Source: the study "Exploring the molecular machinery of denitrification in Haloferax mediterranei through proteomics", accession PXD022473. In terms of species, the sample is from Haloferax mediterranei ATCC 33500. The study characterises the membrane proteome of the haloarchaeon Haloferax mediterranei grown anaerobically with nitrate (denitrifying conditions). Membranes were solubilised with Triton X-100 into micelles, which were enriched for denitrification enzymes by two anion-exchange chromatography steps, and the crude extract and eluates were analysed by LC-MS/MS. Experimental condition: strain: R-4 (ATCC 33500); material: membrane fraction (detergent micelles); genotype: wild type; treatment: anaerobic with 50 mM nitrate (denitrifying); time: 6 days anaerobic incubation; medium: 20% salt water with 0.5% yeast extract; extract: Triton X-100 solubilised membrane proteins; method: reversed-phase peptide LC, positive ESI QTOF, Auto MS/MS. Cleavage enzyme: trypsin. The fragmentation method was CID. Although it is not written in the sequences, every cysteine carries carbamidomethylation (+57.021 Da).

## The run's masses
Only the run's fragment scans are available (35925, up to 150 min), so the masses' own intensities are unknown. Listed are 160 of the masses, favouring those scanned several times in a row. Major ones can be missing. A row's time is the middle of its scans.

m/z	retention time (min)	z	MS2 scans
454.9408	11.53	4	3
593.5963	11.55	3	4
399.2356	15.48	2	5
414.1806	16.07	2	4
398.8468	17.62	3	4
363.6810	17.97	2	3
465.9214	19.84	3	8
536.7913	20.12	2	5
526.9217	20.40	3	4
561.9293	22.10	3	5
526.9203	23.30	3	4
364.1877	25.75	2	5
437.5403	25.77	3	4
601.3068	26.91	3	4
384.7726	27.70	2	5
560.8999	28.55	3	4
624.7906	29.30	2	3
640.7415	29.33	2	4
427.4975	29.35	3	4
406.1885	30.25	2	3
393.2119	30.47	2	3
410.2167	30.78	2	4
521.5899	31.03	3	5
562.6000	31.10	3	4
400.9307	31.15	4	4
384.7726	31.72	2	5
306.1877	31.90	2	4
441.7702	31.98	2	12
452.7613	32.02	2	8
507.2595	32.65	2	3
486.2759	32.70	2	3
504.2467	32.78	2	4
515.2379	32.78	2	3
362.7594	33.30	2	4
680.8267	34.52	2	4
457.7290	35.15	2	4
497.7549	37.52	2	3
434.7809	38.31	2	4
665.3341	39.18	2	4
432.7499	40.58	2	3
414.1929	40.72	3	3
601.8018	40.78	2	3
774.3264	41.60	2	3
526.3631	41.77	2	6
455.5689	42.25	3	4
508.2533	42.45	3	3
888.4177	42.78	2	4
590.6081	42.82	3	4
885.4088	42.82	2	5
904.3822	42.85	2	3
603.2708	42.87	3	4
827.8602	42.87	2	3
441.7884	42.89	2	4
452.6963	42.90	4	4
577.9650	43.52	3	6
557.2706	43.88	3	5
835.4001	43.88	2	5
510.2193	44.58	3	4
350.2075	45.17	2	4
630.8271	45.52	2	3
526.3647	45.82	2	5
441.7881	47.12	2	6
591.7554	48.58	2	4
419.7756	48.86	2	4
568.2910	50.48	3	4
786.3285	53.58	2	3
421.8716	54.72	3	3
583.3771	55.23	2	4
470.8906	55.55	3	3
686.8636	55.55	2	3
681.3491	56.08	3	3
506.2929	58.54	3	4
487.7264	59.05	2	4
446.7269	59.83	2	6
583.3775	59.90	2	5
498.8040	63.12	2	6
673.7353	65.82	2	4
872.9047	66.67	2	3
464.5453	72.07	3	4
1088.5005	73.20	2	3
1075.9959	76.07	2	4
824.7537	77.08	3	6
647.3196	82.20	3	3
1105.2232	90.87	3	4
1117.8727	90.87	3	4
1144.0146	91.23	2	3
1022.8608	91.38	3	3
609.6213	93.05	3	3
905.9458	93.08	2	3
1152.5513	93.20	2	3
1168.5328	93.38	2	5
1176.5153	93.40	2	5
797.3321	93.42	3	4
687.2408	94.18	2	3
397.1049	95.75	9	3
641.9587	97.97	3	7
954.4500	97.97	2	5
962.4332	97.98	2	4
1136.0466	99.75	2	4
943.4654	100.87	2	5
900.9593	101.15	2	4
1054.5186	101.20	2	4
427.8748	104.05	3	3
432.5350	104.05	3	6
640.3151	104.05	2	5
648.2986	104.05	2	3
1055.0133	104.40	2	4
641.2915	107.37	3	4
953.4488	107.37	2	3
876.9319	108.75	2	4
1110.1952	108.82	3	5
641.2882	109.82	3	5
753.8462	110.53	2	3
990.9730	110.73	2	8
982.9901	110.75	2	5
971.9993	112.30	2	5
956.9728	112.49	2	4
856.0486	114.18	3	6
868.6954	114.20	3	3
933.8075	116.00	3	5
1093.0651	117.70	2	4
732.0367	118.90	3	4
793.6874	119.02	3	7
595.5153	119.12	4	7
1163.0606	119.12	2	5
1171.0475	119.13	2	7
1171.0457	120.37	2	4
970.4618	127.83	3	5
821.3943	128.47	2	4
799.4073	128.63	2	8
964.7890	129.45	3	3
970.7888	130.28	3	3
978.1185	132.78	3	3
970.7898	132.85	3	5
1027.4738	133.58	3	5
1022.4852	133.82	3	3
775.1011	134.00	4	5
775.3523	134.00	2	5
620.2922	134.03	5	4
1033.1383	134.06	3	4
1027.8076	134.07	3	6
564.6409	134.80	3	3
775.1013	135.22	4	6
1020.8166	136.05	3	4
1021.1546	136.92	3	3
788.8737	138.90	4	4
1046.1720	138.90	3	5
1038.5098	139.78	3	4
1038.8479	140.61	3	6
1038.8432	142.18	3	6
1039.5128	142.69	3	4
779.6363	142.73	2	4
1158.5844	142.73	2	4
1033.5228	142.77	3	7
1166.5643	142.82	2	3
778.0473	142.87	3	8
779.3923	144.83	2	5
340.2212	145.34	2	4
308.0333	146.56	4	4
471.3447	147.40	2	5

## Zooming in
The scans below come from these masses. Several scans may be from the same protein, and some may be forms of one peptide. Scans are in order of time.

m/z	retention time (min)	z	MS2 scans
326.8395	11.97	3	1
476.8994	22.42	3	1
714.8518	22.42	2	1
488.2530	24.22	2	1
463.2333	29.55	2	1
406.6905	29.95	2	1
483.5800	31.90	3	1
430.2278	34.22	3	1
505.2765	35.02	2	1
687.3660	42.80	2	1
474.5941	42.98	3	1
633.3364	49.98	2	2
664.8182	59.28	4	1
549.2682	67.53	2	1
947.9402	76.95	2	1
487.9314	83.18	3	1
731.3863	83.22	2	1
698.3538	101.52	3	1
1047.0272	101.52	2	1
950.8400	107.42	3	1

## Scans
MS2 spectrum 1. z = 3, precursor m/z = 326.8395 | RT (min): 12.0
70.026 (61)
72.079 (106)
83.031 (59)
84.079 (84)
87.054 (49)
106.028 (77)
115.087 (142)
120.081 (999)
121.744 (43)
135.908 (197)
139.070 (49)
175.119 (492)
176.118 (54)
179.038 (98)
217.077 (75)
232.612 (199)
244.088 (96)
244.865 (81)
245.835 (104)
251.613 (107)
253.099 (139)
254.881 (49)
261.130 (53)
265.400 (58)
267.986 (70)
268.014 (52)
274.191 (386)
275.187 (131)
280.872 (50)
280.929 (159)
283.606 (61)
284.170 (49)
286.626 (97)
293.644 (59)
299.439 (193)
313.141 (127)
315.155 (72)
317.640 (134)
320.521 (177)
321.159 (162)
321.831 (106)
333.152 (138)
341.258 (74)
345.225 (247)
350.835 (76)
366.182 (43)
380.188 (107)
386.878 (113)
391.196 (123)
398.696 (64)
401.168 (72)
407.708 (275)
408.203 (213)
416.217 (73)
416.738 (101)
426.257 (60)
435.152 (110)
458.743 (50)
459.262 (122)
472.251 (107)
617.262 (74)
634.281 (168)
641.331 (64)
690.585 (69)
Peak labels: 120.081 [immonium F]; 175.119 [y1]; 274.191 [y2]; 407.708 [y7-NH3²⁺]; 345.225 [y3]; 634.281 [b5]; 321.159 [p-NH3³⁺]; 317.640 [b5²⁺]; 391.196 [b3]; 459.262 [y4]; 72.079 [immonium V]; 84.079 [immonium K-NH3]; 617.262 [b5-NH3]; 416.217 [y7²⁺]; 87.054 [immonium N]
Top hit: FKDENAVR
Confidence in the match: very strong
Source protein: Dihydrolipoyl dehydrogenase (pdhD, I3R8Q9)

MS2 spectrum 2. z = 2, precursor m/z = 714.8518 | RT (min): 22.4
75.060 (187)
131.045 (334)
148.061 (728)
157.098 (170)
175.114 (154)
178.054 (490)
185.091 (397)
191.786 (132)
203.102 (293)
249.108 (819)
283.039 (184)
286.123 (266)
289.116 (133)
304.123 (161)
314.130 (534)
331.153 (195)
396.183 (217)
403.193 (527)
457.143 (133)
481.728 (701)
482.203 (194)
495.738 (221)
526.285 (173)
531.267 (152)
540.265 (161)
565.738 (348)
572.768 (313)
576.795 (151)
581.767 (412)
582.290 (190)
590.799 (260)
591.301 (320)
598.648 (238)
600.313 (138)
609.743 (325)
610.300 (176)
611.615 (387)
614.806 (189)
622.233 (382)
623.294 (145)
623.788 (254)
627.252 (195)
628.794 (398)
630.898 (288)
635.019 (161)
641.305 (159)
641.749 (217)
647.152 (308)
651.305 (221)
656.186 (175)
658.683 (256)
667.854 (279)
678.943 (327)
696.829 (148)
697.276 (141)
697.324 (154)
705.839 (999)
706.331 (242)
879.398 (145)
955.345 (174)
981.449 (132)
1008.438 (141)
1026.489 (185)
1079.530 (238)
Peak labels: 705.839 [p-H2O²⁺]; 249.108 [y2]; 148.061 [y1]; 481.728 [b9-H2O²⁺]; 628.794 [y11²⁺]; 591.301 [b11²⁺ isotope]; 286.123 [b3-H2O]; 590.799 [b11²⁺]; 706.331 [p-NH3²⁺]; 1079.530 [b10]; 1026.489 [y9]; 540.265 [b5]; 641.305 [b6]; 531.267 [b10-H2O²⁺]; 623.294 [b6-H2O]; 879.398 [b8]
Top hit: ATMVHTHTTVTTE
Confidence in the match: strong
Source protein: DUF4399 domain-containing protein (HFX_1494, I3R4P2)

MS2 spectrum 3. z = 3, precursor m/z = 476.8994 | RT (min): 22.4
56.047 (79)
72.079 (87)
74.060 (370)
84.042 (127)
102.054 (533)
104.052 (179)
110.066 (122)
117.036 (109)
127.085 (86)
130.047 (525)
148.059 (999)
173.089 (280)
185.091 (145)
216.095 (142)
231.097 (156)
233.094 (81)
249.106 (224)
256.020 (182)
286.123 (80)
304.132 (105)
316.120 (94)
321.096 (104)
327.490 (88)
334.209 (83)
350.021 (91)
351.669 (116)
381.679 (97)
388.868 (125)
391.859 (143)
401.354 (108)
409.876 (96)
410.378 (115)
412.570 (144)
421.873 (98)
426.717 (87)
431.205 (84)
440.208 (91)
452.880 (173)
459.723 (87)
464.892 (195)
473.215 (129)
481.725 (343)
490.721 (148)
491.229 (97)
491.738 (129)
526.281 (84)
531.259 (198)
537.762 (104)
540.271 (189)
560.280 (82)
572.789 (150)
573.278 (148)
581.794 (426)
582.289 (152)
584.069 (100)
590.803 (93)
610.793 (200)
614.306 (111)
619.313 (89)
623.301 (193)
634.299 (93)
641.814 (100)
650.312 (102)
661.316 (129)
The same neutral mass as scan 2, at another charge and at about the same time. Recurring here: that scan's b11²⁺, y1 and y2.
Peak labels: 148.059 [y1]; 102.054 [immonium E]; 130.047 [y1-H2O]; 581.794 [b11-H2O²⁺]; 74.060 [immonium T]; 481.725 [b9-H2O²⁺]; 173.089 [b2]; 249.106 [y2]; 531.259 [b10-H2O²⁺]; 623.301 [b6-H2O]; 540.271 [b10²⁺]; 104.052 [immonium M]; 231.097 [y2-H2O]; 304.132 [b3]; 590.803 [b11²⁺]; 440.208 [b8²⁺]; 72.079 [immonium V]; 431.205 [y4-H2O]; 286.123 [b3-H2O]
Top hit: ATMVHTHTTVTTE
Confidence in the match: very strong
Source protein: DUF4399 domain-containing protein (HFX_1494, I3R4P2)

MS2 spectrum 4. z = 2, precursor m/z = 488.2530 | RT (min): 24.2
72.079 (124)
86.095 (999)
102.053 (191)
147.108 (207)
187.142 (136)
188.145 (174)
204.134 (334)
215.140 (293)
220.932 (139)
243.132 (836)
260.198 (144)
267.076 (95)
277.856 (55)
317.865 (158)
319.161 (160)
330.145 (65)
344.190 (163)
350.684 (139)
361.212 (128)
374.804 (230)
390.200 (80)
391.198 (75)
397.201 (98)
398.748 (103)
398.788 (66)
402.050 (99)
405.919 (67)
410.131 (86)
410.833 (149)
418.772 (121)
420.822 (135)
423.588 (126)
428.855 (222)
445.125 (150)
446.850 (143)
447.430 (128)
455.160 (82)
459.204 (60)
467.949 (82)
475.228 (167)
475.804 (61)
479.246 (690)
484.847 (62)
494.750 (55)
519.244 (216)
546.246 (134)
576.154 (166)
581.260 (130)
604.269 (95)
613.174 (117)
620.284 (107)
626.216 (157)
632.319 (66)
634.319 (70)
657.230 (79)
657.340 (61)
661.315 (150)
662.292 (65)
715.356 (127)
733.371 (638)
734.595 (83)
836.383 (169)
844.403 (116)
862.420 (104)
Peak labels: 86.095 [immonium L/I]; 243.132 [b2]; 479.246 [p-H2O²⁺]; 733.371 [y7]; 204.134 [y2]; 215.140 [a2]; 519.244 [y5]; 102.053 [immonium E]; 319.161 [y3]; 715.356 [y7-H2O]; 844.403 [y8-H2O]; 862.420 [y8]; 390.200 [y4]; 632.319 [y6]; 657.340 [b6]
Top hit: IETLEADGK
Confidence in the match: very strong
Source protein: Glycerol kinase (glpK, I3R4Z8)

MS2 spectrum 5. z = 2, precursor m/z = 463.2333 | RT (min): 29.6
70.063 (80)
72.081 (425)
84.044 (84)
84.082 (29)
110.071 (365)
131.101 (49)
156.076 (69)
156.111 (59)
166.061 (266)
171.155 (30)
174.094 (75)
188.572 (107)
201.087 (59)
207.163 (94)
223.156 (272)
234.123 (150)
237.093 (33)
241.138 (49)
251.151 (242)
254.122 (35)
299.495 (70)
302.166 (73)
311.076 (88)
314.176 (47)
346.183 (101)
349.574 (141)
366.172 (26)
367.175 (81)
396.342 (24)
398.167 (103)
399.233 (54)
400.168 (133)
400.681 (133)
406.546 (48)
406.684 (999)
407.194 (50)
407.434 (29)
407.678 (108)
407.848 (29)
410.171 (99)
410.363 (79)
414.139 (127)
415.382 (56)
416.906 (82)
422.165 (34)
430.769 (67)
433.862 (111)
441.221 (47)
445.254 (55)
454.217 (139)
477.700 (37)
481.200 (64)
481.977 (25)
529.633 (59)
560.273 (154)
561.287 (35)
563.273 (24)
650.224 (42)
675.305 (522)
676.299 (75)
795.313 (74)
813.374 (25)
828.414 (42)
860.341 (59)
Peak labels: 406.684 [y7²⁺]; 675.305 [y6]; 72.081 [immonium V]; 110.071 [immonium H]; 223.156 [a2]; 251.151 [b2]; 560.273 [y5]; 454.217 [p-H2O²⁺]; 398.167 [y7-NH3²⁺]; 346.183 [y3]; 676.299 [b6-H2O]; 481.200 [b4]; 445.254 [y4]; 366.172 [b3]
Top hit: IHDDVNGR
Confidence in the match: strong
Source protein: Lipoprotein (HFX_0491, I3R1W2)

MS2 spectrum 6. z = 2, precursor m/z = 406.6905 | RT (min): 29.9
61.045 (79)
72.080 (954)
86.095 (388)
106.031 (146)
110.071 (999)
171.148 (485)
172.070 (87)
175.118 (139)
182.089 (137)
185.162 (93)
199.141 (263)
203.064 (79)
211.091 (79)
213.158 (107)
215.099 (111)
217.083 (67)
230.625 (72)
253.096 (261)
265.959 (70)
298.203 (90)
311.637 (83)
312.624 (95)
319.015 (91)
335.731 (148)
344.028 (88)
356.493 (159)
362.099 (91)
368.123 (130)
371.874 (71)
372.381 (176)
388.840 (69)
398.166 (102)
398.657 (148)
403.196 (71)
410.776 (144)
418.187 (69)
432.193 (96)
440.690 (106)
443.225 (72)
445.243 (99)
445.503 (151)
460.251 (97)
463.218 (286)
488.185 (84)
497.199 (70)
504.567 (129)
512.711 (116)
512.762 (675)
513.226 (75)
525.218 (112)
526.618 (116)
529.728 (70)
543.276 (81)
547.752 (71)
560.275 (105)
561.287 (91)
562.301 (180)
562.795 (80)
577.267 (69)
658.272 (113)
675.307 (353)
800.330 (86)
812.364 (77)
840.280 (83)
Peak labels: 110.071 [immonium H]; 72.080 [immonium V]; 675.307 [y6]; 253.096 [b2]; 175.118 [y1]; 368.123 [b3]; 658.272 [y6-NH3]; 560.275 [y5]; 398.166 [p-NH3²⁺]; 812.364 [p]
Top hit: HDDVNGR
Confidence in the match: weak
Source protein: Lipoprotein (HFX_0491, I3R1W2), if the peptide is right

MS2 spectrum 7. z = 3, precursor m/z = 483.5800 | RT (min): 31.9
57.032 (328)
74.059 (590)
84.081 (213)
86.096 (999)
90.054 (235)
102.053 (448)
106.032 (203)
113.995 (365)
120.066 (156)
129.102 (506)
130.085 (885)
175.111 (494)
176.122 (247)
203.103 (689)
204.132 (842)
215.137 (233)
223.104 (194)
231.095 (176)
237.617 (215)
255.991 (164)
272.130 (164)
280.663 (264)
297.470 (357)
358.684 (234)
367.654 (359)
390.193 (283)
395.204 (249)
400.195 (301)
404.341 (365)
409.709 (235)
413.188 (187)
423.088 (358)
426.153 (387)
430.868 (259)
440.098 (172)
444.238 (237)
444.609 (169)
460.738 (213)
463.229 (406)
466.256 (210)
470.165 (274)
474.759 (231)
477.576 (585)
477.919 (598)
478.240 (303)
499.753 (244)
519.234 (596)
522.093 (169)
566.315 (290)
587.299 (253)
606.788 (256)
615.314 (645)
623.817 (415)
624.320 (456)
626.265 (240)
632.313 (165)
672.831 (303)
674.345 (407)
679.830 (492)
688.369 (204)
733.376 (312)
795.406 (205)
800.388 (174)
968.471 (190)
Relative to scan 4, the neutral mass is about 473.23 Da heavier. Shared peaks include scan 4's y2, y4, y5, y6 and y7.
Peak labels: 86.096 [immonium L/I]; 130.085 [y1-NH3]; 204.132 [y2]; 203.103 [b2]; 615.314 [y11-NH3²⁺]; 519.234 [y5]; 74.059 [y1²⁺]; 477.576 [p-H2O³⁺]; 129.102 [y1-H2O]; 175.111 [a2]; 624.320 [y11²⁺ isotope]; 102.053 [immonium E]; 623.817 [y11²⁺]; 674.345 [y12²⁺]; 733.376 [y7]; 400.195 [b7-H2O²⁺]; 390.193 [y4]; 587.299 [b5]; 358.684 [b6²⁺]; 215.137 [internal-TL]; 237.617 [b4²⁺]; 84.081 [immonium K-NH3]; 231.095 [internal-ET]; 800.388 [b7-NH3]; 632.313 [y6]; 272.130 [internal-DR]
Top hit: TTDRIETLEADGK
Confidence in the match: very strong
Source protein: Glycerol kinase (glpK, I3R4Z8)

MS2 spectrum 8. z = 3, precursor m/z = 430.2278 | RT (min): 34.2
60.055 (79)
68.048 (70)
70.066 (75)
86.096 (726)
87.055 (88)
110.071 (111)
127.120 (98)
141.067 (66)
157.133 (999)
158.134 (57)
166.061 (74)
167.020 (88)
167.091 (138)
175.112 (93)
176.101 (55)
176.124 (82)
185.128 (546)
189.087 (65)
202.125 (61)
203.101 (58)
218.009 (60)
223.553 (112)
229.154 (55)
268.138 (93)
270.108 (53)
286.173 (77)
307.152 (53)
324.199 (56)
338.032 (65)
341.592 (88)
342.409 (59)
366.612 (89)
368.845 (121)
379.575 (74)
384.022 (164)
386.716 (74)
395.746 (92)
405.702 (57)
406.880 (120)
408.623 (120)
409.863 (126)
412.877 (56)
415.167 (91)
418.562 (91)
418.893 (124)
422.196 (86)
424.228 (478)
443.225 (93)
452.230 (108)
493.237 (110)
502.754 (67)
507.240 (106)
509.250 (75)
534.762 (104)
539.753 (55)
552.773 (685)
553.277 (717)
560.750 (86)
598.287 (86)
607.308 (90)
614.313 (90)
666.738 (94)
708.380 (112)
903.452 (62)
Peak labels: 157.133 [a2]; 86.096 [immonium L/I]; 553.277 [y10²⁺ isotope]; 552.773 [y10²⁺]; 185.128 [b2]; 424.228 [p-H2O³⁺]; 708.380 [y6]; 110.071 [immonium H]; 493.237 [y9-H2O²⁺]; 607.308 [y5]; 286.173 [b3]; 203.101 [internal-TT]
Top hit: ALTTGHTEGFVR
Confidence in the match: strong
Source protein: Dihydrolipoyl dehydrogenase (pdhD, I3R8Q9)

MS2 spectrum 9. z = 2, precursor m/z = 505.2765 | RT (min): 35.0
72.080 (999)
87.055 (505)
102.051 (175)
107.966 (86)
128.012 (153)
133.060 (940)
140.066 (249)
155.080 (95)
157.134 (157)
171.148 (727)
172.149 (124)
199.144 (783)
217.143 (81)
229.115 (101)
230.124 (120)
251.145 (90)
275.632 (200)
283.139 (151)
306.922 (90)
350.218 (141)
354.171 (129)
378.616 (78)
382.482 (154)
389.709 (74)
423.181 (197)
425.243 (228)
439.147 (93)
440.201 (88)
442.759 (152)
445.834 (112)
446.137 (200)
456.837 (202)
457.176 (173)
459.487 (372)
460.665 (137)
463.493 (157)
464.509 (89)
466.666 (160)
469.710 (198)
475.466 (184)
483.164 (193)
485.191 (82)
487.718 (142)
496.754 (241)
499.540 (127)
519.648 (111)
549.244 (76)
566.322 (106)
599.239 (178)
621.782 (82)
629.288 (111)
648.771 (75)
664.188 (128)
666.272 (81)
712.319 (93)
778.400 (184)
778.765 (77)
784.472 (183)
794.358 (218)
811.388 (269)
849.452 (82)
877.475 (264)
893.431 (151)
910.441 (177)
Peak labels: 72.080 [immonium V]; 133.060 [y1]; 199.144 [b2]; 171.148 [a2]; 87.055 [immonium N]; 811.388 [y7]; 877.475 [b8]; 496.754 [p-NH3²⁺]; 794.358 [y7-NH3]; 778.400 [b7]; 599.239 [y5]; 893.431 [y8-NH3]; 350.218 [internal-VIH]; 712.319 [y6]; 389.709 [b7²⁺]
Top hit: VVVIHDDVN
Confidence in the match: strong
Source protein: Lipoprotein (HFX_0491, I3R1W2)

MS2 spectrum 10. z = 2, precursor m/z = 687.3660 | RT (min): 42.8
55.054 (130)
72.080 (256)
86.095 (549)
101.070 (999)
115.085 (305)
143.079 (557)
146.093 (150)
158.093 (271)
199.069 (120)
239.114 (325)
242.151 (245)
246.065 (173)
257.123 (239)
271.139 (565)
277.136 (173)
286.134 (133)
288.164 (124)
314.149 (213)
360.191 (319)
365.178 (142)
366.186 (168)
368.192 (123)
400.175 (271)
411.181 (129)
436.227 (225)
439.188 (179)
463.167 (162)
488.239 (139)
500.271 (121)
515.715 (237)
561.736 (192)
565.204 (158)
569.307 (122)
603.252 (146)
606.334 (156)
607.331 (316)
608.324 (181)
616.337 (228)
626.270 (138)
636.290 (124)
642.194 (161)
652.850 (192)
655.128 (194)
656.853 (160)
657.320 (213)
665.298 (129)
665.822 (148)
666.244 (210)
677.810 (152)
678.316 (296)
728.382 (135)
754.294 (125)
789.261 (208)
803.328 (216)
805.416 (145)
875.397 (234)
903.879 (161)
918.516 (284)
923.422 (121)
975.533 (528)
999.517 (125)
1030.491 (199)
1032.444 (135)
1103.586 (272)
Peak labels: 101.070 [immonium Q]; 271.139 [b3]; 143.079 [b2]; 86.095 [immonium L/I]; 975.533 [y9]; 607.331 [y11-H2O²⁺]; 115.085 [a2]; 918.516 [y8]; 1103.586 [y10]; 72.080 [immonium V]; 616.337 [y11²⁺]; 439.188 [b5-NH3]; 805.416 [y7]; 999.517 [b10]; 569.307 [b6]
Top hit: AAQQGLDTTLVEK
Confidence in the match: very strong
Source protein: Dihydrolipoyl dehydrogenase (pdhD, I3R8Q9)

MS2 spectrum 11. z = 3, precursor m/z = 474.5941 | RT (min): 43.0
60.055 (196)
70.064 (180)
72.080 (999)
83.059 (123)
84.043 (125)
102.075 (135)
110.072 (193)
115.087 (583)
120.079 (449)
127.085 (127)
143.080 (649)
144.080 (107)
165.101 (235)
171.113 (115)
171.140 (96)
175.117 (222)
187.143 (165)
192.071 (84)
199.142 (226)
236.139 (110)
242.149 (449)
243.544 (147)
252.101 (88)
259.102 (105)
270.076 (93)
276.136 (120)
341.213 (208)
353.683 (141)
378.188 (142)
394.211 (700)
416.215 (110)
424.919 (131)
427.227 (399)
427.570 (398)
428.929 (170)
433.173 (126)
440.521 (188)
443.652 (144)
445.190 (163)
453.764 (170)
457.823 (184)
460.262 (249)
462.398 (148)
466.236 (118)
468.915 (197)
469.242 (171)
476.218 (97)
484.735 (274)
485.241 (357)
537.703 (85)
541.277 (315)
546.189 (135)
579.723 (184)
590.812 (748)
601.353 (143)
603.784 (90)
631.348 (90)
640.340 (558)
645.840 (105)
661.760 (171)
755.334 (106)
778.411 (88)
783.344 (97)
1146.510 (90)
Peak labels: 72.080 [immonium V]; 590.812 [y10²⁺]; 394.211 [y10³⁺]; 143.080 [b1]; 115.087 [a1]; 640.340 [y11²⁺]; 242.149 [b2]; 541.277 [y9²⁺]; 484.735 [y8²⁺]; 199.142 [internal-VV]; 175.117 [y1]; 341.213 [b3]; 468.915 [p-NH3³⁺]; 110.072 [immonium H]; 601.353 [y5]; 416.215 [y7²⁺]; 476.218 [y8-NH3²⁺]; 631.348 [y11-H2O²⁺]
Top hit: (+43.01)-VVVIHDDVNGRR
Confidence in the match: strong
Source protein: Lipoprotein (HFX_0491, I3R1W2)

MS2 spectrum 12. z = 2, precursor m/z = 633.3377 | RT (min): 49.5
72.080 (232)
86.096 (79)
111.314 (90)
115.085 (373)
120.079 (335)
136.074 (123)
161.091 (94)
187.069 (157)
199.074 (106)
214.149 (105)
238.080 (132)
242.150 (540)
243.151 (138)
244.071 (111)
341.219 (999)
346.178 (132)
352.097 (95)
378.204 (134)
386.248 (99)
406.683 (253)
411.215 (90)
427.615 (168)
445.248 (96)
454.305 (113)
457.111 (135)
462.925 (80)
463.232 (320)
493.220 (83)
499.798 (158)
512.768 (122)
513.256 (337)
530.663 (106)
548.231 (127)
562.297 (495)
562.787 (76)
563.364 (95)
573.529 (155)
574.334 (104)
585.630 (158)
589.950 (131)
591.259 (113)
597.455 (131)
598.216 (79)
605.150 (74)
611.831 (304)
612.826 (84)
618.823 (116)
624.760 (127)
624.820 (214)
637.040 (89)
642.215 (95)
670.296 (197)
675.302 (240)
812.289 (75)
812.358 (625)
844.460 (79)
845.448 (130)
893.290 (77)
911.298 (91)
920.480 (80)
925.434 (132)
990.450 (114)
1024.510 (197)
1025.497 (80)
Relative to scan 11, the neutral mass is about 156.10 Da lighter. Recurring here: that scan's b2 and b3. Moved by the same mass, divided by the ion's charge: that scan's y5 to 445.248 (y4 here), y8²⁺ to 406.683 (y7²⁺ here), y9²⁺ to 463.232 (y8²⁺ here), y10²⁺ to 512.768 (y9²⁺ here), y11²⁺ to 562.297 (y10²⁺ here).
Peak labels: 341.219 [b3]; 812.358 [y7]; 242.150 [b2]; 562.297 [y10²⁺]; 115.085 [a1]; 463.232 [y8²⁺]; 406.683 [y7²⁺]; 675.302 [y6]; 72.080 [immonium V]; 624.820 [p-NH3²⁺]; 1024.510 [y9]; 346.178 [y3]; 925.434 [y8]; 512.768 [y9²⁺]; 454.305 [b4]; 445.248 [y4]; 411.215 [b7²⁺]; 920.480 [b8]; 86.096 [immonium L/I]
Top hit: (+43.01)-VVVIHDDVNGR
Confidence in the match: strong
Source protein: Lipoprotein (HFX_0491, I3R1W2)

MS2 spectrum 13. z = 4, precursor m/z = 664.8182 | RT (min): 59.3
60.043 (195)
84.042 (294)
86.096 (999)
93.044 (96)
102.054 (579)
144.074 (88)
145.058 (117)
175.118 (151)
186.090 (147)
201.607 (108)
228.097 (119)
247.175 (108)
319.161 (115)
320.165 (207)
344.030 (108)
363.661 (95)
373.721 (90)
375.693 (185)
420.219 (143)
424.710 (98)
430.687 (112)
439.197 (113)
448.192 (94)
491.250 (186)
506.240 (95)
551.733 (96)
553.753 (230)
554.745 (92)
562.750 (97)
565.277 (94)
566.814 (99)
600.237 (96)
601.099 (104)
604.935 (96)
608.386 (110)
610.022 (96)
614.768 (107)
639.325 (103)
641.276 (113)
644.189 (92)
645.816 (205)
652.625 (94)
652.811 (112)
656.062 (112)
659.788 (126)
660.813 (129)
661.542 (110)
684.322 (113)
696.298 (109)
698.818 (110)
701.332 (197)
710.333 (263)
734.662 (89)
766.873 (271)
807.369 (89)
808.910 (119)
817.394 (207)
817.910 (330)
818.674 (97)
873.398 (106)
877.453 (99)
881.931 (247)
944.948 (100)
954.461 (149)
Peak labels: 86.096 [immonium L/I]; 102.054 [immonium E]; 766.873 [y13²⁺]; 710.333 [y12²⁺]; 881.931 [y15²⁺]; 553.753 [b12-H2O²⁺]; 817.394 [y14²⁺]; 645.816 [y11²⁺]; 701.332 [y12-H2O²⁺]; 60.043 [immonium S]; 491.250 [y5]; 175.118 [y1]; 420.219 [y4]; 439.197 [b10-NH3²⁺]; 201.607 [y4-H2O²⁺]; 873.398 [y15-NH3²⁺]; 944.948 [y17-H2O²⁺]; 877.453 [y8]; 562.750 [b12²⁺]; 565.277 [b6]; 807.369 [b9]
Top hit: IAHGGEGQGSETIEFEHCIIATGSR
Confidence in the match: strong
Source protein: Dihydrolipoyl dehydrogenase (pdhD, I3R8Q9)

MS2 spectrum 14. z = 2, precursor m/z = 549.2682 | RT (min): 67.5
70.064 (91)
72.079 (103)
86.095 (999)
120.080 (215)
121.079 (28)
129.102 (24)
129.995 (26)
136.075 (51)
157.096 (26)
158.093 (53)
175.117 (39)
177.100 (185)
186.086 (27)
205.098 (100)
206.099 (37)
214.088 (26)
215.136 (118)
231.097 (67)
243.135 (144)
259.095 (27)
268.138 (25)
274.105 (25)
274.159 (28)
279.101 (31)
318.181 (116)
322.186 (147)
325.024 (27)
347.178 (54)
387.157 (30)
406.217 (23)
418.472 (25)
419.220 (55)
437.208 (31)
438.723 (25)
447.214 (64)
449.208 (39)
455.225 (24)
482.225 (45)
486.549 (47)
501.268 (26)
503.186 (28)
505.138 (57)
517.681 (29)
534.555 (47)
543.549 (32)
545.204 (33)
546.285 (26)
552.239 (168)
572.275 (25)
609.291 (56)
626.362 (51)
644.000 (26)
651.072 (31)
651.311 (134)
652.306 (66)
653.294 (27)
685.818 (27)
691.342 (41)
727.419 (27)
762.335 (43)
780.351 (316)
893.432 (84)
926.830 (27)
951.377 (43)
Peak labels: 86.095 [immonium L/I]; 780.351 [y6]; 120.080 [immonium F]; 177.100 [a2]; 552.239 [y4]; 322.186 [y2]; 243.135 [internal-IE]; 651.311 [y5]; 215.136 [internal-IE-CO]; 318.181 [b3]; 72.079 [immonium V]; 205.098 [b2]; 893.432 [y7]; 447.214 [y7²⁺]; 158.093 [y1-NH3]; 762.335 [y6-H2O]; 175.117 [y1]; 206.099 [b2 isotope]; 437.208 [y3]; 546.285 [b5]
Top hit: GFIEVDDFR
Confidence in the match: very strong
Source protein: Dihydrolipoyl dehydrogenase (pdhD, I3R8Q9)

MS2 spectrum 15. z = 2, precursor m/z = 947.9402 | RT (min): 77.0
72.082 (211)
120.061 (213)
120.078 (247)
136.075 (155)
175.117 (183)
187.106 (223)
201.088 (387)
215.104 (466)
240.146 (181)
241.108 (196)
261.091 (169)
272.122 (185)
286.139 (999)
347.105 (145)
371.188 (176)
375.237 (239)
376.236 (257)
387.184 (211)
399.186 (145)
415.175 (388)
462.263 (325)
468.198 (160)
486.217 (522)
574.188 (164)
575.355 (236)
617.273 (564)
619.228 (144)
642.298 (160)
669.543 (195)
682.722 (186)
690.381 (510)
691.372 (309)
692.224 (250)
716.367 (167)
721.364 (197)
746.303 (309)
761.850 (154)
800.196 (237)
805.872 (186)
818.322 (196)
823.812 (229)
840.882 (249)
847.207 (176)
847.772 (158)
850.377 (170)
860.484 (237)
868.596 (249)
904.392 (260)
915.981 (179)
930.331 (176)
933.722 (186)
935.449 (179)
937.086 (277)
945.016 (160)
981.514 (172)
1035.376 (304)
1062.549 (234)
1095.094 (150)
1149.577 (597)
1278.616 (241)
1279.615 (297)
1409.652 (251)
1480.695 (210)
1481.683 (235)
Peak labels: 286.139 [b3]; 1149.577 [y11]; 486.217 [b5]; 690.381 [y6]; 215.104 [b2]; 415.175 [b4]; 201.088 [internal-AE]; 462.263 [y4]; 746.303 [b7]; 1035.376 [b10]; 1279.615 [y12 isotope]; 1409.652 [y13]; 840.882 [y16²⁺]; 1278.616 [y12]; 375.237 [y3]; 860.484 [y8]; 575.355 [y5]; 1062.549 [y10]; 187.106 [a2]; 72.082 [immonium V]; 1480.695 [y14]; 272.122 [internal-AEA]; 175.117 [y1]; 261.091 [internal-ME]
Top hit: DVAEAMESDSGIDLSSLR
Confidence in the match: very strong
Source protein: Glycerol kinase (glpK, I3R4Z8)

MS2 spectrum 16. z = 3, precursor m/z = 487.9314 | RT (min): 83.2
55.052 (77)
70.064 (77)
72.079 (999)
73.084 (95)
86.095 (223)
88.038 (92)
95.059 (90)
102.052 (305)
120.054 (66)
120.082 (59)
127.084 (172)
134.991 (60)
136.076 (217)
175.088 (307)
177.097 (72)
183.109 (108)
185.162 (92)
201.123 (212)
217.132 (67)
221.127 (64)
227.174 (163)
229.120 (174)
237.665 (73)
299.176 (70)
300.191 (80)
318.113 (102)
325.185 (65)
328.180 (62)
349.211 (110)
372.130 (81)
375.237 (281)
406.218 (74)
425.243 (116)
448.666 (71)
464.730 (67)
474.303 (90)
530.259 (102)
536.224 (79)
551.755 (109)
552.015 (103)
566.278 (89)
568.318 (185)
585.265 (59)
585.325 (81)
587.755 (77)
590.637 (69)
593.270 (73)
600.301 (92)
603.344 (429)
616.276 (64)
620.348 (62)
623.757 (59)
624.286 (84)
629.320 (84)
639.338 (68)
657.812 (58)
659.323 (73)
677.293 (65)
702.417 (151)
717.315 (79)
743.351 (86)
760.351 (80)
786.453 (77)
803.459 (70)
Peak labels: 72.079 [immonium V]; 603.344 [y5]; 175.088 [a2]; 375.237 [y3]; 86.095 [immonium L/I]; 702.417 [y6]; 318.113 [b3]; 530.259 [b5]; 73.084 [immonium V isotope]; 88.038 [immonium D]; 474.303 [y4]; 585.325 [y5-H2O]; 300.191 [internal-VTV]; 760.351 [b7]; 803.459 [y7]
Top hit: AMDLVETVEVTVR
Confidence in the match: strong
Source protein: DUF4399 domain-containing protein (HFX_1494, I3R4P2)

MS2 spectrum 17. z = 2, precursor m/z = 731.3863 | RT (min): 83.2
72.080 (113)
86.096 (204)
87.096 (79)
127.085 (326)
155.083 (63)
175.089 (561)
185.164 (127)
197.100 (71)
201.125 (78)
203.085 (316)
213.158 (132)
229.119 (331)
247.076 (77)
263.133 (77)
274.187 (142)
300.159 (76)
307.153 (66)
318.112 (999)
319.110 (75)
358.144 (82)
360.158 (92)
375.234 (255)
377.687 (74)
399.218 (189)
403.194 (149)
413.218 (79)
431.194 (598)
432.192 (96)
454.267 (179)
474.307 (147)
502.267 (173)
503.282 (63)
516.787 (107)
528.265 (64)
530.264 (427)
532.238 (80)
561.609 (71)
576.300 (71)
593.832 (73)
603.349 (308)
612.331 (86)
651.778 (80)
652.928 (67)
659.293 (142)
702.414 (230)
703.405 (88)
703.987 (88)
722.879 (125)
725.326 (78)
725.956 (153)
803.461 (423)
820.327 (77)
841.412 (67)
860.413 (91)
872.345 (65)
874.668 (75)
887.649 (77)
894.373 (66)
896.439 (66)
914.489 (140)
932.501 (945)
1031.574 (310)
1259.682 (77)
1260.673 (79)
Same neutral mass as scan 16, in a different charge state and at about the same time. Recurring here: that scan's b3, b5, y3, y4, y5, y6 and y7.
Peak labels: 318.112 [b3]; 932.501 [y8]; 431.194 [b4]; 175.089 [a2]; 530.264 [b5]; 803.461 [y7]; 229.119 [internal-DL]; 203.085 [b2]; 1031.574 [y9]; 603.349 [y5]; 375.234 [y3]; 702.414 [y6]; 86.096 [immonium L/I]; 502.267 [a5]; 474.307 [y4]; 274.187 [y2]; 914.489 [y8-H2O]; 213.158 [internal-LV]; 185.164 [internal-LV-CO]; 72.080 [immonium V]; 360.158 [internal-MDL]; 201.125 [internal-TV]; 1259.682 [y11]; 247.076 [internal-MD]; 841.412 [b8-H2O]
Top hit: AMDLVETVEVTVR
Confidence in the match: very strong
Source protein: DUF4399 domain-containing protein (HFX_1494, I3R4P2)

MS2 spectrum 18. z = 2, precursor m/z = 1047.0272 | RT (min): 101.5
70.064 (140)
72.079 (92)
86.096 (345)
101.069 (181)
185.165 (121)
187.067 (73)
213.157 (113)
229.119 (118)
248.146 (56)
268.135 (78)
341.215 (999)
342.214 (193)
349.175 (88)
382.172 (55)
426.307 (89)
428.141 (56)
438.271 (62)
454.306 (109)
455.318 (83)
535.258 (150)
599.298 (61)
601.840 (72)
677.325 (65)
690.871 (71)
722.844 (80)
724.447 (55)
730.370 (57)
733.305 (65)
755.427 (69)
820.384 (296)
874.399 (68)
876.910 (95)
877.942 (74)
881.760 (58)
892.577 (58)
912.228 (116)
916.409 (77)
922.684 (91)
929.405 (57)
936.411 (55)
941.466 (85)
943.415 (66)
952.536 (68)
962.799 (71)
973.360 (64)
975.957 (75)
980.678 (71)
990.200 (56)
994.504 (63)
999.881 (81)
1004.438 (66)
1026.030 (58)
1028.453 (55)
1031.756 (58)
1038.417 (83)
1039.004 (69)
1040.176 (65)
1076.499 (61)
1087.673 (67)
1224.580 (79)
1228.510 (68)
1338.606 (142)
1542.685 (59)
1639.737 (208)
Peak labels: 341.215 [b3]; 86.096 [immonium L/I]; 820.384 [y14²⁺]; 1639.737 [y14]; 101.069 [immonium Q]; 535.258 [y4]; 1338.606 [y11]; 70.064 [immonium P]; 185.165 [a2]; 213.157 [b2]; 454.306 [b4]; 876.910 [y15²⁺]; 72.079 [immonium V]; 426.307 [a4]; 349.175 [y3]; 755.427 [b7]; 874.399 [y7-NH3]; 1076.499 [y9]; 1542.685 [y13]
Top hit: VIQIPGFDFANEQVWSSR
Confidence in the match: strong
Source protein: Dihydrolipoyl dehydrogenase (pdhD, I3R8Q9)

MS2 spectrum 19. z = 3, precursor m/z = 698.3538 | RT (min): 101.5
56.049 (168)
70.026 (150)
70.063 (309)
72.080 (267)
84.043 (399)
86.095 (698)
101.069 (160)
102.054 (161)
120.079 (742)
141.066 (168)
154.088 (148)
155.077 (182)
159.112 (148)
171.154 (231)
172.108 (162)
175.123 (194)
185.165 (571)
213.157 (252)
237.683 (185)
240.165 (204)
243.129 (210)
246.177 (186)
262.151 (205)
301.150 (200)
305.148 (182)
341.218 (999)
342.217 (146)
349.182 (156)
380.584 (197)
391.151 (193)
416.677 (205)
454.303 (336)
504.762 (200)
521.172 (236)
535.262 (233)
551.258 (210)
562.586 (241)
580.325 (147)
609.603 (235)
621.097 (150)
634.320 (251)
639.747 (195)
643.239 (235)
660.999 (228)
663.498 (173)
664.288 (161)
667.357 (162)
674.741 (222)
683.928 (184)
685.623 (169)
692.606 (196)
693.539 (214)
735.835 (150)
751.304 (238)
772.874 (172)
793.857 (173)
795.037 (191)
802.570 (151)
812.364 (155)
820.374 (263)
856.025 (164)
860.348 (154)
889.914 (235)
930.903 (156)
The same neutral mass as scan 18, at another charge and at about the same time. The peaks in common include scan 18's b2, b3, b4, y3, y4 and y14²⁺.
Peak labels: 341.218 [b3]; 120.079 [immonium F]; 86.095 [immonium L/I]; 185.165 [a2]; 84.043 [immonium E-H2O]; 454.303 [b4]; 70.063 [immonium P]; 72.080 [immonium V]; 820.374 [y14²⁺]; 213.157 [b2]; 634.320 [y5]; 535.262 [y4]; 262.151 [y2]; 102.054 [immonium E]; 349.182 [y3]
Top hit: VIQIPGFDFANEQVWSSR
Confidence in the match: strong
Source protein: Dihydrolipoyl dehydrogenase (pdhD, I3R8Q9)

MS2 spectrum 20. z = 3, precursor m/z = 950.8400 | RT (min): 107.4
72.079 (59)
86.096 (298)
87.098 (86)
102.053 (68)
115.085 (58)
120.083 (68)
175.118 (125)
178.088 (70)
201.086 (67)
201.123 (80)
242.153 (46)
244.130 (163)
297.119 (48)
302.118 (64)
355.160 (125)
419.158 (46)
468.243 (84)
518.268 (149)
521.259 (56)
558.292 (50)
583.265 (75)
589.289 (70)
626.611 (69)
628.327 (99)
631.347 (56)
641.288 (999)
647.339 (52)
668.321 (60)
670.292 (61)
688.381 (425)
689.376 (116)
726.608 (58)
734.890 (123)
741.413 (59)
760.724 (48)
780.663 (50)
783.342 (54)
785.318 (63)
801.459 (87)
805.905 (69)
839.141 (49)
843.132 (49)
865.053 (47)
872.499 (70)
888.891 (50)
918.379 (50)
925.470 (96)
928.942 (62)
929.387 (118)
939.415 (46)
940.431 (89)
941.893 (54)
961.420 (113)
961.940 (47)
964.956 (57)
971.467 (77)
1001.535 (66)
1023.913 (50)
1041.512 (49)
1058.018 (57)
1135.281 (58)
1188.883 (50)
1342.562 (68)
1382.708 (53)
Peak labels: 688.381 [y6]; 86.096 [immonium L/I]; 518.268 [y4]; 175.118 [y1]; 355.160 [internal-PEQ]; 734.890 [y13²⁺]; 628.327 [b6]; 801.459 [y7]; 468.243 [internal-PEQL]; 201.123 [b2]; 872.499 [y8]; 1001.535 [y9]; 668.321 [internal-PEQLEA]; 72.079 [immonium V]; 741.413 [b7]; 631.347 [y5]; 1382.708 [b13]; 1041.512 [b10]
Top hit: TVINEALNDALLDPEQLEAIGITNQR
Confidence in the match: strong
Source protein: Glycerol kinase (glpK, I3R4Z8)

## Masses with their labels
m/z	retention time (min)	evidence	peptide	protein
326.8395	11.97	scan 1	FKDENAVR	pdhD
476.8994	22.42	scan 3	ATMVHTHTTVTTE	DUF4399 domain-containing protein (I3R4P2)
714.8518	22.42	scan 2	ATMVHTHTTVTTE	DUF4399 domain-containing protein (I3R4P2)
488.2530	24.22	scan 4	IETLEADGK	glpK
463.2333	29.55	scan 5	IHDDVNGR	Lipoprotein (I3R1W2)
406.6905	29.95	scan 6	HDDVNGR (only a guess)	Lipoprotein (I3R1W2), if the peptide is right
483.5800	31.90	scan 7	TTDRIETLEADGK	glpK
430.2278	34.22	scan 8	ALTTGHTEGFVR	pdhD
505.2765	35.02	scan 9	VVVIHDDVN	Lipoprotein (I3R1W2)
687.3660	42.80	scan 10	AAQQGLDTTLVEK	pdhD
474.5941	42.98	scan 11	(+43.01)-VVVIHDDVNGRR	Lipoprotein (I3R1W2)
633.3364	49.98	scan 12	(+43.01)-VVVIHDDVNGR	Lipoprotein (I3R1W2)
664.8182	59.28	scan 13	IAHGGEGQGSETIEFEHCIIATGSR	pdhD
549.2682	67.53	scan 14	GFIEVDDFR	pdhD
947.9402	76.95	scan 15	DVAEAMESDSGIDLSSLR	glpK
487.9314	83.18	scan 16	AMDLVETVEVTVR	DUF4399 domain-containing protein (I3R4P2)
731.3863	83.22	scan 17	AMDLVETVEVTVR	DUF4399 domain-containing protein (I3R4P2)
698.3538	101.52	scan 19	VIQIPGFDFANEQVWSSR	pdhD
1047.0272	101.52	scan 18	VIQIPGFDFANEQVWSSR	pdhD
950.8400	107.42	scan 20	TVINEALNDALLDPEQLEAIGITNQR	glpK

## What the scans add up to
- Scans 1, 8, 10, 13, 14, 18 and 19: 6 peptides of Dihydrolipoyl dehydrogenase (pdhD, I3R8Q9). These scans cover residues 28-40, 120-170, 298-306 and 393-404 of its 475 residues.
- Scans 2, 3, 16 and 17: 2 peptides of DUF4399 domain-containing protein (HFX_1494, I3R4P2). These scans cover residues 165-177 and 279-291 of its 291 residues.
- Scans 4, 7, 15 and 20: 4 peptides of Glycerol kinase (glpK, I3R4Z8). These scans cover residues 59-84, 109-121 and 401-418 of its 512 residues.
- Scans 5, 9, 11 and 12: 4 peptides of Lipoprotein (HFX_0491, I3R1W2). These scans cover residues 144-155 of its 164 residues. Scan 6 may belong here too.